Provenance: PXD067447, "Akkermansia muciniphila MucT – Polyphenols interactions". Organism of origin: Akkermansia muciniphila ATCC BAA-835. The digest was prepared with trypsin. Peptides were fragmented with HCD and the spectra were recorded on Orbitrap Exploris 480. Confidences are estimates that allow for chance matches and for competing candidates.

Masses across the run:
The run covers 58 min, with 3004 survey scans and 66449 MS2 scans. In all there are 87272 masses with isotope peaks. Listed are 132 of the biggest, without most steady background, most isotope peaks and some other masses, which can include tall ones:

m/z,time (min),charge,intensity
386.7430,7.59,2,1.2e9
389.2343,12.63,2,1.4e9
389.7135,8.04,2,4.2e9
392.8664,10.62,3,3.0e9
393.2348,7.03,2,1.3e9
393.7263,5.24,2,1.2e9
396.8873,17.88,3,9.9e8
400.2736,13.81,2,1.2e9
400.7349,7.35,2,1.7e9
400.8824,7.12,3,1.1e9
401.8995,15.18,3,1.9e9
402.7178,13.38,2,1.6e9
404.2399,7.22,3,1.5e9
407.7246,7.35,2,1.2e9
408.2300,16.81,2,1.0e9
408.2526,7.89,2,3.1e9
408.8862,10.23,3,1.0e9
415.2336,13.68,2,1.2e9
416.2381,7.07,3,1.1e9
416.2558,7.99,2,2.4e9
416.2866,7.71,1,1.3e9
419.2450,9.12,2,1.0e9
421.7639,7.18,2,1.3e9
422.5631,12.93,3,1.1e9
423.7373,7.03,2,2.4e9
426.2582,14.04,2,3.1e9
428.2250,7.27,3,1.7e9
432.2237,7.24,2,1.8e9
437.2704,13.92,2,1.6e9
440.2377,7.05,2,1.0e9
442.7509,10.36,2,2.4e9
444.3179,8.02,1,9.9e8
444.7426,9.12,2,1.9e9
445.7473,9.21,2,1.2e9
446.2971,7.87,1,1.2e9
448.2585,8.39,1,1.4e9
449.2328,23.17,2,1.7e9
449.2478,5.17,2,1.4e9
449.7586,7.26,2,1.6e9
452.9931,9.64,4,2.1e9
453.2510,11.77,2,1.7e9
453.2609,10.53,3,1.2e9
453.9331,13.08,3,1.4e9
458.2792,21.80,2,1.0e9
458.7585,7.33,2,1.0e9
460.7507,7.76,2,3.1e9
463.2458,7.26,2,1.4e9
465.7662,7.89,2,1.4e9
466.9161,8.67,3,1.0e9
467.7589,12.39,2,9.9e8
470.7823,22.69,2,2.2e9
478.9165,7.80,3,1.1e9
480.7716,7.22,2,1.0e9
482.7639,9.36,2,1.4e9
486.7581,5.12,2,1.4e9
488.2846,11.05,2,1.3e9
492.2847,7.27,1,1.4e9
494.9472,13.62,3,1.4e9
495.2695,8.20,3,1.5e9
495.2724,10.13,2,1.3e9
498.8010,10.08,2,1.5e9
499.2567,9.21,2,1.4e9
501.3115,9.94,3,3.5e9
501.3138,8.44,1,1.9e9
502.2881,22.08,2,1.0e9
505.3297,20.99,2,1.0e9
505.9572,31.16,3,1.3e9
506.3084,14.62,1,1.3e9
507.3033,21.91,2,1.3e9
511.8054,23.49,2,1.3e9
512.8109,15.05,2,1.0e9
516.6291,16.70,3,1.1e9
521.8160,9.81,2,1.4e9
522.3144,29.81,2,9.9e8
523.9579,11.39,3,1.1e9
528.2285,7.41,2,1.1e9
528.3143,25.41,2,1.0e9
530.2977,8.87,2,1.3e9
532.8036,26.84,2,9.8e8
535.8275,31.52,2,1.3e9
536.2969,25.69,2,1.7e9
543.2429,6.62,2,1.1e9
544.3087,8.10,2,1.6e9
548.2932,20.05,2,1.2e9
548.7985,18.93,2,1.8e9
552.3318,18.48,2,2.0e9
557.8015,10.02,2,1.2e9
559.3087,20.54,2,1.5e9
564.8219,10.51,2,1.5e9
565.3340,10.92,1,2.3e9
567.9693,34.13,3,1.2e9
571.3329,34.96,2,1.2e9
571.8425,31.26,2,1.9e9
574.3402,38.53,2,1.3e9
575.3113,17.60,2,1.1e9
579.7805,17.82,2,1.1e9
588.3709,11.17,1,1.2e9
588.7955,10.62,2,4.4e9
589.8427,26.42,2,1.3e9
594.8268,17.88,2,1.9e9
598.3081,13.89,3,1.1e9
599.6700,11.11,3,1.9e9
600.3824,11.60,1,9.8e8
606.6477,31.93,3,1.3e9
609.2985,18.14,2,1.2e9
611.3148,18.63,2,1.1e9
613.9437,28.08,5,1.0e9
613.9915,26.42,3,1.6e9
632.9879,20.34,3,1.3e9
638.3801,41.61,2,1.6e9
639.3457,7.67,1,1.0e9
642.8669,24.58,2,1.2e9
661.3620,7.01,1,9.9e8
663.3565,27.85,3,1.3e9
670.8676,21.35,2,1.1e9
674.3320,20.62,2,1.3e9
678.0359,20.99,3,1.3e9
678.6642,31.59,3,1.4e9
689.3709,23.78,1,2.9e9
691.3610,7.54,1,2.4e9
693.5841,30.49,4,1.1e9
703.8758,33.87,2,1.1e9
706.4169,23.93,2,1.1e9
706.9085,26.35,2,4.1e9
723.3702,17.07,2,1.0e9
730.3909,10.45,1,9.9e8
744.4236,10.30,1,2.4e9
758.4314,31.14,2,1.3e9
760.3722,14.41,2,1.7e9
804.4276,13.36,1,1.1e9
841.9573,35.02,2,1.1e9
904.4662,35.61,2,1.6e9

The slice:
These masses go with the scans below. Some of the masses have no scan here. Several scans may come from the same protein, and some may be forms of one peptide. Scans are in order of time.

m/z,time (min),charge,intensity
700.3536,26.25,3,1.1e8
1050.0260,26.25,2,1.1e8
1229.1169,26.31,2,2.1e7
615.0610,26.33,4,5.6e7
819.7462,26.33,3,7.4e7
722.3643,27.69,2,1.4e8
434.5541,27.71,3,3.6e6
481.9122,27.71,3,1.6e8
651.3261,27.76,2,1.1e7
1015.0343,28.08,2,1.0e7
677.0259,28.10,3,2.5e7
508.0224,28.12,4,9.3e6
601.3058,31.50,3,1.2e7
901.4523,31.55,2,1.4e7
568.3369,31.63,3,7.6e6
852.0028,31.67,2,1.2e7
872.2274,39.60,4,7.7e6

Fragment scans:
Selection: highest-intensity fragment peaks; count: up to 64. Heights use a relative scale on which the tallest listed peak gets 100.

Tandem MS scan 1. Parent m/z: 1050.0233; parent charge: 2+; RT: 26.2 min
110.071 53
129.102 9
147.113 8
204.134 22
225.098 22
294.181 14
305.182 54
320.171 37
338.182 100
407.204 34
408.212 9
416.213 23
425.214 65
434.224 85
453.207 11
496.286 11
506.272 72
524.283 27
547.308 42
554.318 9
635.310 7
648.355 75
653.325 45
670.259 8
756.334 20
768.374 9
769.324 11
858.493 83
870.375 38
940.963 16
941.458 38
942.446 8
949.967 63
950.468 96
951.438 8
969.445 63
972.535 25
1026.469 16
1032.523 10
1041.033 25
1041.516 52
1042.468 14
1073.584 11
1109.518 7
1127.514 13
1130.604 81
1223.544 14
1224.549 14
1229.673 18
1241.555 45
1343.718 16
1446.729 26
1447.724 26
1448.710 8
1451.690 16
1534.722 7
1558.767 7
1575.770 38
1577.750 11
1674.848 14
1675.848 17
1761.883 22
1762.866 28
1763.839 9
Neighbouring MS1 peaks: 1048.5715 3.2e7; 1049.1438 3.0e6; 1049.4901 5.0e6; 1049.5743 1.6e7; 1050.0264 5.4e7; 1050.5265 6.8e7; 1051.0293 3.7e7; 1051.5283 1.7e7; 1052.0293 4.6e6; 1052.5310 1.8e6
Top candidate: SIHSVECNVGTNPITIETGK
Match confidence: very high, 99%
Peak assignments: y1 147.113; y2 204.134; y3 305.182; y4 434.224; y5 547.308; y6 648.355; y8 858.493; y9 972.535; y10 1073.584; y11 1130.604; y12 1229.673; y13 1343.718; y14 1446.729; y15 1575.770; y16 1674.848; y17 1761.883; y18^2+ 949.967; b3 338.182; b4 425.214; b5 524.283; b6 653.325; b7 756.334; b8 870.375; b9 969.445; b10 1026.469; b11 1127.514; b12 1241.555; b14 1451.690; y1-H2O 129.102; y4-H2O 416.213; y18-H2O^2+ 940.963; y18-NH3^2+ 941.458; b3-H2O 320.171; b4-H2O 407.204; b5-H2O 506.272; b6-H2O 635.310; b9-H2O 951.438; b12-H2O 1223.544; b15-H2O 1534.722; a5 496.286; precursor-NH3^2+ 1041.516; internal HS 225.098; internal HSVE 453.207; internal PITIE 554.318; immonium H 110.071; y18^2+ 13C 950.468; b12-H2O 13C 1224.549; y14 13C 1447.724; y16 13C 1675.848

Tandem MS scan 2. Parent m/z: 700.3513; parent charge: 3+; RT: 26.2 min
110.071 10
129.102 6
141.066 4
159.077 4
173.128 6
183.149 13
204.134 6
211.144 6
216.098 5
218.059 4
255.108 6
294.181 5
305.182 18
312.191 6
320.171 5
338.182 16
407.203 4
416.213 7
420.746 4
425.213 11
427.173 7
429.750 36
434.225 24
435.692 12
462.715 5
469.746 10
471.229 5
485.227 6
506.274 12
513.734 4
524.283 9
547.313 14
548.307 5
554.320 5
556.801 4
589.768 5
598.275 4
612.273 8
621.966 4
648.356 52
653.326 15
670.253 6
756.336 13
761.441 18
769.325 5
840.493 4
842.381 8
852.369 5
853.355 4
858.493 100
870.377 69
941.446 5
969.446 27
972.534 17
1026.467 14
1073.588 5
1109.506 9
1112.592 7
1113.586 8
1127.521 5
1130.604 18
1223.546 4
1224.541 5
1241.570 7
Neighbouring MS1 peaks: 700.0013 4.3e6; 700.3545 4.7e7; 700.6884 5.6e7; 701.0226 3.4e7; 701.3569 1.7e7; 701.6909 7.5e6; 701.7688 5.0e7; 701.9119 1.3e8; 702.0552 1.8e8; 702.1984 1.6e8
Same neutral mass as scan 1, at another charge and at about the same time. Recurring here: scan 1's y3, y4, y5, y6, y8, y9, y10 and y11.
Top candidate: SIHSVECNVGTNPITIETGK
Match confidence: very high, 99%
Peak assignments: y2 204.134; y3 305.182; y4 434.225; y5 547.313; y6 648.356; y7 761.441; y8 858.493; y8^2+ 429.750; y9 972.534; y10 1073.588; y11 1130.604; b3 338.182; b4 425.213; b5 524.283; b6 653.326; b7 756.336; b8 870.377; b8^2+ 435.692; b9 969.446; b9^2+ 485.227; b10 1026.467; b10^2+ 513.734; b11 1127.521; y1-H2O 129.102; y4-H2O 416.213; y8-H2O^2+ 420.746; y11-H2O 1112.592; y11-NH3 1113.586; y11-H2O^2+ 556.801; y18-NH3^2+ 941.446; b3-H2O 320.171; b4-H2O 407.203; b5-H2O 506.274; b8-H2O 852.369; b8-NH3 853.355; b11-H2O 1109.506; b12-H2O 1223.546; b12-NH3 1224.541; b12-H2O^2+ 612.273; a2 173.128; a8 842.381; internal GT-H2O 141.066; internal GT 159.077; internal PI-CO 183.149; internal PI 211.144; internal TN 216.098; internal CN 218.059; internal PIT-H2O 294.181; internal PIT 312.191; internal PITIE 554.320; immonium H 110.071

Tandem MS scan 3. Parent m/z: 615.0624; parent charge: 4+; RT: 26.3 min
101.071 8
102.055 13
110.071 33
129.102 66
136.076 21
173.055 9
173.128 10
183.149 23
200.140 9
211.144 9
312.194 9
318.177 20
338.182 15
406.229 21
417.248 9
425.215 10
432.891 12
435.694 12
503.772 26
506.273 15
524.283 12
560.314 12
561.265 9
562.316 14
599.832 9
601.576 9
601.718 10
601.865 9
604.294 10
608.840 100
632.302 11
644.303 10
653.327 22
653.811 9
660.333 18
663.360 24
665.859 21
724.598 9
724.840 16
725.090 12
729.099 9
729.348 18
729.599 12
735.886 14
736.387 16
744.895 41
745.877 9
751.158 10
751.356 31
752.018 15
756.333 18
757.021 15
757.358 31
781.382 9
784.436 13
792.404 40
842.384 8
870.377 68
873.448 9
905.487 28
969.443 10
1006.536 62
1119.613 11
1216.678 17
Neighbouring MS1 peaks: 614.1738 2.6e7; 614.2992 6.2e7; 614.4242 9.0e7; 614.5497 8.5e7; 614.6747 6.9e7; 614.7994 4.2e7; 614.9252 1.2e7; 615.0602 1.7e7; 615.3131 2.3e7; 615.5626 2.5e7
Relative to scan 2, this peptide measures about 358.19 Da heavier. The peaks in common include that scan's b3, b4, b5, b6, b7, b8, b8^2+ and b9. Shifted by that mass: that scan's y2 to 562.316 (y5 here), y3 to 663.360 (y6 here), y4 to 792.404 (y7 here), y5 to 905.487 (y8 here), y6 to 1006.536 (y9 here).
Top candidate: SIHSVECNVGTNPITIETGKMAR
Match confidence: very high, 99%
Peak assignments: y5 562.316; y6 663.360; y7 792.404; y8 905.487; y9 1006.536; y9^2+ 503.772; y10 1119.613; y10^2+ 560.314; y11 1216.678; y11^2+ 608.840; y11^3+ 406.229; y12^2+ 665.859; y14^2+ 744.895; b3 338.182; b4 425.215; b5 524.283; b6 653.327; b7 756.333; b8 870.377; b8^2+ 435.694; b9 969.443; y11-H2O^2+ 599.832; y14-H2O^2+ 735.886; y14-NH3^2+ 736.387; b5-H2O 506.273; a2 173.128; a8 842.384; internal PI-CO 183.149; internal PI 211.144; internal PIT 312.194; immonium E 102.055; immonium H 110.071

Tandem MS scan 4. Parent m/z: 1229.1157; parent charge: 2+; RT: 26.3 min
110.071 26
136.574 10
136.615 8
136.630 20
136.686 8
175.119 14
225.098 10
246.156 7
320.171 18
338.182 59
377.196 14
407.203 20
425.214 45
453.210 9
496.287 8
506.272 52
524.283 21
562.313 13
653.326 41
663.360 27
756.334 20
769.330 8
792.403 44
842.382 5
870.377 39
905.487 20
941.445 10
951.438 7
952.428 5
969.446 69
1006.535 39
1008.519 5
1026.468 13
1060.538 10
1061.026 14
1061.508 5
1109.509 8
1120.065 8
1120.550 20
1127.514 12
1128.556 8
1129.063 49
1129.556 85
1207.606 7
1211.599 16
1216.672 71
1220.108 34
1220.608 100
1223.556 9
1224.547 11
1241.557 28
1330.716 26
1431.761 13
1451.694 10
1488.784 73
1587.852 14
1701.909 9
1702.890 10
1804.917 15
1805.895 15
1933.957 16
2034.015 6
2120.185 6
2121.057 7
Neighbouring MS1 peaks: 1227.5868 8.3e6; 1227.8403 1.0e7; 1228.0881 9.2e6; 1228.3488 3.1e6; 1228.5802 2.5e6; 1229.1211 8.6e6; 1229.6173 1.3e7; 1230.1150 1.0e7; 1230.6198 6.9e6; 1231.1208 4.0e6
Same neutral mass as scan 3, at another charge and at about the same time. Shared peaks include scan 3's b8, b9, y5, y6, y7, y8, y9 and y11.
Top candidate: SIHSVECNVGTNPITIETGKMAR
Match confidence: very high, 99%
Peak assignments: y1 175.119; y2 246.156; y3 377.196; y5 562.313; y6 663.360; y7 792.403; y8 905.487; y9 1006.535; y11 1216.672; y12 1330.716; y13 1431.761; y14 1488.784; y15 1587.852; y16 1701.909; y17 1804.917; y18 1933.957; y21^2+ 1129.063; b3 338.182; b4 425.214; b5 524.283; b6 653.326; b7 756.334; b8 870.377; b9 969.446; b10 1026.468; b11 1127.514; b12 1241.557; b14 1451.694; y21-NH3^2+ 1120.550; b3-H2O 320.171; b4-H2O 407.203; b5-H2O 506.272; b9-H2O 951.438; b9-NH3 952.428; b11-H2O 1109.509; b12-H2O 1223.556; a5 496.287; a8 842.382; a9 941.445; precursor-H2O^2+ 1220.108; precursor-NH3^2+ 1220.608; internal HS 225.098; internal HSVE 453.210; immonium H 110.071; y21^2+ 13C 1129.556

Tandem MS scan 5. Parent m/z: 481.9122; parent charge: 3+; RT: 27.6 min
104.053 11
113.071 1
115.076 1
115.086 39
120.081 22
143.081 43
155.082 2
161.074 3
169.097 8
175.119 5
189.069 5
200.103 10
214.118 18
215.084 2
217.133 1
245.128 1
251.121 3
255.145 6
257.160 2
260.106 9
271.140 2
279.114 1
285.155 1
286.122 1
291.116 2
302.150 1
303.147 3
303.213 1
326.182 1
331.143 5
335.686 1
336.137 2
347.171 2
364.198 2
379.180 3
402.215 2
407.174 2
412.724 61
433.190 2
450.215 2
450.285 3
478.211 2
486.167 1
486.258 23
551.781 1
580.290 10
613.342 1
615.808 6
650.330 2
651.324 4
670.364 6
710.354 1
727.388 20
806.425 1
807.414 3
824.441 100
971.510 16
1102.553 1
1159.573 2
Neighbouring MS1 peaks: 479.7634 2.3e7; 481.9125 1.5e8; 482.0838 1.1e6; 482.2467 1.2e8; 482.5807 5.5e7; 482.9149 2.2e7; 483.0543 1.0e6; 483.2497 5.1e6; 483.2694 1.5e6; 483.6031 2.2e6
Top candidate: AAAAGMFPGGYFKR
Match confidence: very high, 99%
Peak assignments: y1 175.119; y2 303.213; y3 450.285; y4 613.342; y5 670.364; y5^2+ 335.686; y6 727.388; y6^2+ 364.198; y7 824.441; y7^2+ 412.724; y8 971.510; y8^2+ 486.258; y9 1102.553; y9^2+ 551.781; y10 1159.573; y10^2+ 580.290; y11^2+ 615.808; y12^2+ 651.324; b2 143.081; b3 214.118; b4 285.155; y3-NH3^2+ 217.133; y6-NH3 710.354; y7-NH3 807.414; a2 115.086; a4 257.160; internal PG 155.082; internal GM-CO 161.074; internal GM 189.069; internal AAG 200.103; internal FP 245.128; internal MF-CO 251.121; internal AGM 260.106; internal AAAG 271.140; internal MF 279.114; internal FPG 302.150; internal AAGM 331.143; internal GMF 336.137; internal AGMF 407.174; internal GMFP 433.190; internal PGGYFK 650.330; immonium M 104.053; immonium F 120.081

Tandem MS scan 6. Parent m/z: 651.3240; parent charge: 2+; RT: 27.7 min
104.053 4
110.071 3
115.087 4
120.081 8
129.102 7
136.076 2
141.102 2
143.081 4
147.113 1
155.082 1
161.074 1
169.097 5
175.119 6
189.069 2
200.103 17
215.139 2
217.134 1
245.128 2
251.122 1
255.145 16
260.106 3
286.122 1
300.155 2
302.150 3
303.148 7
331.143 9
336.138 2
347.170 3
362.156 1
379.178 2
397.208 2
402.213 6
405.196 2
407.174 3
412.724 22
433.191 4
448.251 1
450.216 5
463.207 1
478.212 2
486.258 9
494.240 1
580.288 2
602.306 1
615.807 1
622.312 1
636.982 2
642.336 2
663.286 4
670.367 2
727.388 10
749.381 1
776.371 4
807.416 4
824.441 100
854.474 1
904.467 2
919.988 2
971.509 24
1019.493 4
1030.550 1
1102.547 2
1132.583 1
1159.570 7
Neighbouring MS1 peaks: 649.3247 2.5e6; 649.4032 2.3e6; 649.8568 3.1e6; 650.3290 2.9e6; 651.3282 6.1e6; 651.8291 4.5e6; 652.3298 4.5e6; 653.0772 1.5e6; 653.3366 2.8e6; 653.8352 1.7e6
Compared with scan 5, the neutral mass is about 142.08 Da lighter. Shared peaks include that scan's y7, y7^2+, y8, y8^2+, y9, y10, y10^2+ and y11^2+.
Top candidate: AAGMFPGGYFKR
Match confidence: very high, 99%
Peak assignments: y1 175.119; y5 670.367; y6 727.388; y7 824.441; y7^2+ 412.724; y8 971.509; y8^2+ 486.258; y9 1102.547; y10 1159.570; y10^2+ 580.288; y11^2+ 615.807; b2 143.081; b3 200.103; b4 331.143; b5 478.212; y7-NH3 807.416; a2 115.087; a4 303.148; a5 450.216; internal PG 155.082; internal GM-CO 161.074; internal GM 189.069; internal FP-CO 217.134; internal FP 245.128; internal AGM 260.106; internal FPG 302.150; internal GMF 336.138; internal AGMF 407.174; internal GMFP 433.191; immonium M 104.053; immonium F 120.081; immonium Y 136.076

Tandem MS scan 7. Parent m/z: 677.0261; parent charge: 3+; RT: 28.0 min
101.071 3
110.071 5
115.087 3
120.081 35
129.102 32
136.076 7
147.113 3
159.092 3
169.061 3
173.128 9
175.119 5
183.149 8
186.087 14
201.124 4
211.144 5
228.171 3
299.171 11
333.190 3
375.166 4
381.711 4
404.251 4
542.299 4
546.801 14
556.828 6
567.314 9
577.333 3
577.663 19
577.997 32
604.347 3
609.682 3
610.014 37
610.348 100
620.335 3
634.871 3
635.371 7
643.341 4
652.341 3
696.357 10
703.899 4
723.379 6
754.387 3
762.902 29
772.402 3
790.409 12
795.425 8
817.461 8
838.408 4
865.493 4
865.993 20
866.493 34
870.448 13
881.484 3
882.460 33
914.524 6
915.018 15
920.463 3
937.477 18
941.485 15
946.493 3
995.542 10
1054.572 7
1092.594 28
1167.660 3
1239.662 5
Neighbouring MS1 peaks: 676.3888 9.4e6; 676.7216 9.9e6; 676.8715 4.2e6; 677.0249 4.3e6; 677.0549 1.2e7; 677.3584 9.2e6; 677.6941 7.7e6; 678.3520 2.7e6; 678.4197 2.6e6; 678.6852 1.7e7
Top candidate: VKEGQTFFPLSVEYKEK
Match confidence: very high, 99%
Peak assignments: y1 147.113; y3 404.251; y4 567.314; y5 696.357; y6 795.425; y7 882.460; y8 995.542; y9 1092.594; y9^2+ 546.801; y10 1239.662; y10^2+ 620.335; b2 228.171; b6 643.341; b7 790.409; b8 937.477; y1-H2O 129.102; b2-NH3 211.144; b7-H2O 772.402; immonium Q 101.071; immonium F 120.081; immonium Y 136.076

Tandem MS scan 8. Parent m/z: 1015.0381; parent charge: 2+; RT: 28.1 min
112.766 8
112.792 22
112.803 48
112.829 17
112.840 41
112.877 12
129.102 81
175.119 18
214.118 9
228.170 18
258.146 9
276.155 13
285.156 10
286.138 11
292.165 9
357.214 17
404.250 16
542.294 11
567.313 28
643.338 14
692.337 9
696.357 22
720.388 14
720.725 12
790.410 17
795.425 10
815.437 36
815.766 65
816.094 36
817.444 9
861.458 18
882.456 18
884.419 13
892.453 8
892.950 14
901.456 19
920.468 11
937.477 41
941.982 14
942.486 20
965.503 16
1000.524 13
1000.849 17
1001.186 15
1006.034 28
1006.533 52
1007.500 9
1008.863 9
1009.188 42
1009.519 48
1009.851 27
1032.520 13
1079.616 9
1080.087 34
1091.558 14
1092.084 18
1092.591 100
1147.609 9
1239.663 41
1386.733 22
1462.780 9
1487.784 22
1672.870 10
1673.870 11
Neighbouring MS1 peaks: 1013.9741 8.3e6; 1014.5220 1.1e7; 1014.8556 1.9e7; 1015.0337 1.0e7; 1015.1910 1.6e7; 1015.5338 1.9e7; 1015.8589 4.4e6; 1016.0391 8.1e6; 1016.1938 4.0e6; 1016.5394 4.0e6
The same neutral mass as scan 7, at another charge and at about the same time. The peaks in common include that scan's b8, y3, y4, y5, y6, y7, y9 and y10.
Top candidate: VKEGQTFFPLSVEYKEK
Match confidence: very high, 99%
Peak assignments: y2 276.155; y3 404.250; y4 567.313; y5 696.357; y6 795.425; y7 882.456; y9 1092.591; y10 1239.663; y11 1386.733; y12 1487.784; y14 1672.870; y15^2+ 901.456; y16^2+ 965.503; b2 228.170; b3 357.214; b5 542.294; b6 643.338; b7 790.410; b8 937.477; b10 1147.609; b16^2+ 941.982; y1-H2O 129.102; y2-H2O 258.146; y15-H2O^2+ 892.453; y15-NH3^2+ 892.950; precursor-H2O^2+ 1006.034; precursor-NH3^2+ 1006.533; internal YK 292.165; b16^2+ 13C 942.486; y14 13C 1673.870

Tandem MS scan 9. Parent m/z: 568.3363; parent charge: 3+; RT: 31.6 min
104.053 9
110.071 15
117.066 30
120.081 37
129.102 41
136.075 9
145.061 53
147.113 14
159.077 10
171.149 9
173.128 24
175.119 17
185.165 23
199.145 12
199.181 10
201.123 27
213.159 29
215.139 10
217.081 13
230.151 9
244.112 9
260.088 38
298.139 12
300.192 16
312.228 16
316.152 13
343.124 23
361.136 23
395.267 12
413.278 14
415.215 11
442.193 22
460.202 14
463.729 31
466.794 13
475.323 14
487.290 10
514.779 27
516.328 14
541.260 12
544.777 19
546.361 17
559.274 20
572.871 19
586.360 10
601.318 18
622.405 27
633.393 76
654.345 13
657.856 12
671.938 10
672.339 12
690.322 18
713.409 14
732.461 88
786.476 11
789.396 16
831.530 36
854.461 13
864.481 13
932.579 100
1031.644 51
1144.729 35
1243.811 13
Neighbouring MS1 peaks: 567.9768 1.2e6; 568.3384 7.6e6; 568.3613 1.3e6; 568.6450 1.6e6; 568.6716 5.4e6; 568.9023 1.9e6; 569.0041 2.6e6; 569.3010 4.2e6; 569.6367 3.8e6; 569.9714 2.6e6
Top candidate: SGDTVVLVTVVSATKVK
Match confidence: very high, 99%
Peak assignments: y1 147.113; y4 475.323; y5 546.361; y6 633.393; y7 732.461; y8 831.530; y9 932.579; y9^2+ 466.794; y10 1031.644; y10^2+ 516.328; y11 1144.729; y11^2+ 572.871; y12^2+ 622.405; y13^2+ 671.938; b2 145.061; b3 260.088; b4 361.136; b5 460.202; b6 559.274; y1-H2O 129.102; b4-H2O 343.124; b5-H2O 442.193; b6-H2O 541.260; b7-H2O 654.345; b9-H2O 854.461; a2 117.066; internal SA 159.077; internal VV-CO 171.149; internal TV-CO 173.128; internal VL-CO 185.165; internal VV 199.145; internal TV 201.123; internal VL 213.159; internal DT 217.081; internal TK 230.151; internal DTV-H2O 298.139; internal TVV 300.192; internal VVL 312.228; internal DTV 316.152; internal TVVL 413.278

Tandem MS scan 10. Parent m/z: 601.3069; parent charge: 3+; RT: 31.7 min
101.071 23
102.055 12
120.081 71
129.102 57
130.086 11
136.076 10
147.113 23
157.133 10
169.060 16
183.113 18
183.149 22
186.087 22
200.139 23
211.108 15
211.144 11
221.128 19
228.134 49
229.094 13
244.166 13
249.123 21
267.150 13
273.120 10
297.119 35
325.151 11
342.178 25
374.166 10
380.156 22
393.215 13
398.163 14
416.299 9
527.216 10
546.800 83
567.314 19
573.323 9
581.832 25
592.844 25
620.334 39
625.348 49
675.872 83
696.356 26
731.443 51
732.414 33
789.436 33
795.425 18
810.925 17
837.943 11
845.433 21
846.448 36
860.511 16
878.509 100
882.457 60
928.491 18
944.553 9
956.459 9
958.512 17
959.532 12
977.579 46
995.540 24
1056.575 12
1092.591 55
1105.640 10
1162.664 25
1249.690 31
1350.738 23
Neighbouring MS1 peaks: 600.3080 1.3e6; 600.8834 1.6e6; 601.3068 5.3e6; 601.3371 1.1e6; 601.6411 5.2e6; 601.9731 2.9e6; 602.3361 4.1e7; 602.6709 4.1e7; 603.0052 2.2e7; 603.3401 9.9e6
Relative to scan 7, this peptide measures about 227.16 Da lighter. Shared peaks include scan 7's y4, y5, y6, y7, y8, y9, y9^2+ and y10^2+.
Top candidate: EGQTFFPLSVEYKEK
Match confidence: very high, 99%
Peak assignments: y1 147.113; y4 567.314; y5 696.356; y6 795.425; y7 882.457; y8 995.540; y9 1092.591; y9^2+ 546.800; y10^2+ 620.334; y1-H2O 129.102; y1-NH3 130.086; b2-H2O 169.060; b3-H2O 297.119; b4-H2O 398.163; a1 102.055; immonium Q 101.071; immonium F 120.081; immonium Y 136.076

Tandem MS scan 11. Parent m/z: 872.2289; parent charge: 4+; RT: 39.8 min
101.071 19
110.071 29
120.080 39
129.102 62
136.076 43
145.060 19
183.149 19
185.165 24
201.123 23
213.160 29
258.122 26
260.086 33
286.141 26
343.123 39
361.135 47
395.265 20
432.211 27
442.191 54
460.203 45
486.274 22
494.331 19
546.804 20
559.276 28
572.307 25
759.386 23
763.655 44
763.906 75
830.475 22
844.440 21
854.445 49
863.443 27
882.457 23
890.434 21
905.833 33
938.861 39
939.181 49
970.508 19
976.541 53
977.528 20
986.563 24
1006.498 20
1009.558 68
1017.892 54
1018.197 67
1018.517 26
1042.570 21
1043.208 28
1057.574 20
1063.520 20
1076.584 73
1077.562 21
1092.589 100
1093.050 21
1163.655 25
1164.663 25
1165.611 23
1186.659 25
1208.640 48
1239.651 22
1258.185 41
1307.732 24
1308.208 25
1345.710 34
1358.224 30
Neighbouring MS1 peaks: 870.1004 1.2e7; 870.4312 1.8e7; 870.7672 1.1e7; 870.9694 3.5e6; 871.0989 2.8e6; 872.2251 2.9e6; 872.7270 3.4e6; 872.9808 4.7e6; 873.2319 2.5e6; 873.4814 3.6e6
Relative to scan 8, the neutral mass is about 1456.82 Da heavier. The peaks in common include that scan's y7, y9 and y10.
Top candidate: SGDTVVLVTVVSATKVKEGQTFFPLSVEYKEK
Match confidence: high, 90%
Peak assignments: y7 882.457; y9 1092.589; y9^2+ 546.804; y10 1239.651; y21^2+ 1208.640; y22^2+ 1258.185; y23^2+ 1307.732; y24^2+ 1358.224; y24^3+ 905.833; y25^3+ 938.861; y26^3+ 976.541; y27^3+ 1009.558; y28^3+ 1042.570; b2 145.060; b3 260.086; b4 361.135; b5 460.203; b6 559.276; y1-H2O 129.102; y8-H2O 977.528; b4-H2O 343.123; b5-H2O 442.191; b9-H2O 854.445; a5 432.211; internal VL-CO 185.165; internal TV 201.123; internal VL 213.160; immonium Q 101.071; immonium F 120.080; immonium Y 136.076

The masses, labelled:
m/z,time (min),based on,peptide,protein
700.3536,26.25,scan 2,SIHSVECNVGTNPITIETGK,pnp
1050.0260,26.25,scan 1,SIHSVECNVGTNPITIETGK,pnp
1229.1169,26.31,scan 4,SIHSVECNVGTNPITIETGKMAR,pnp
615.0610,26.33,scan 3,SIHSVECNVGTNPITIETGKMAR,pnp
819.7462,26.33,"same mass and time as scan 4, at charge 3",SIHSVECNVGTNPITIETGKMAR,pnp
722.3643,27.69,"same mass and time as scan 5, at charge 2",AAAAGMFPGGYFKR,pnp
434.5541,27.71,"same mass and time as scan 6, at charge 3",AAGMFPGGYFKR,pnp
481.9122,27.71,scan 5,AAAAGMFPGGYFKR,pnp
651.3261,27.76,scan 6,AAGMFPGGYFKR,pnp
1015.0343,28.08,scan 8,VKEGQTFFPLSVEYKEK,pnp
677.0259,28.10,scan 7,VKEGQTFFPLSVEYKEK,pnp
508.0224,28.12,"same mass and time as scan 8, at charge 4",VKEGQTFFPLSVEYKEK,pnp
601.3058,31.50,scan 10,EGQTFFPLSVEYKEK,pnp
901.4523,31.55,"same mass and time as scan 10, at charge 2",EGQTFFPLSVEYKEK,pnp
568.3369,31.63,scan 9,SGDTVVLVTVVSATKVK,pnp
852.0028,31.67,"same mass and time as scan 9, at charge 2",SGDTVVLVTVVSATKVK,pnp
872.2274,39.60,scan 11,SGDTVVLVTVVSATKVKEGQTFFPLSVEYKEK,pnp

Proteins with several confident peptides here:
- Scans 1, 2, 3, 4, 5, 6, 7, 8, 9, 10 and 11: 8 peptides of Polyribonucleotide nucleotidyltransferase (pnp, B2UNA9). These scans cover residues 2-24 and 34-79 of its 714 residues.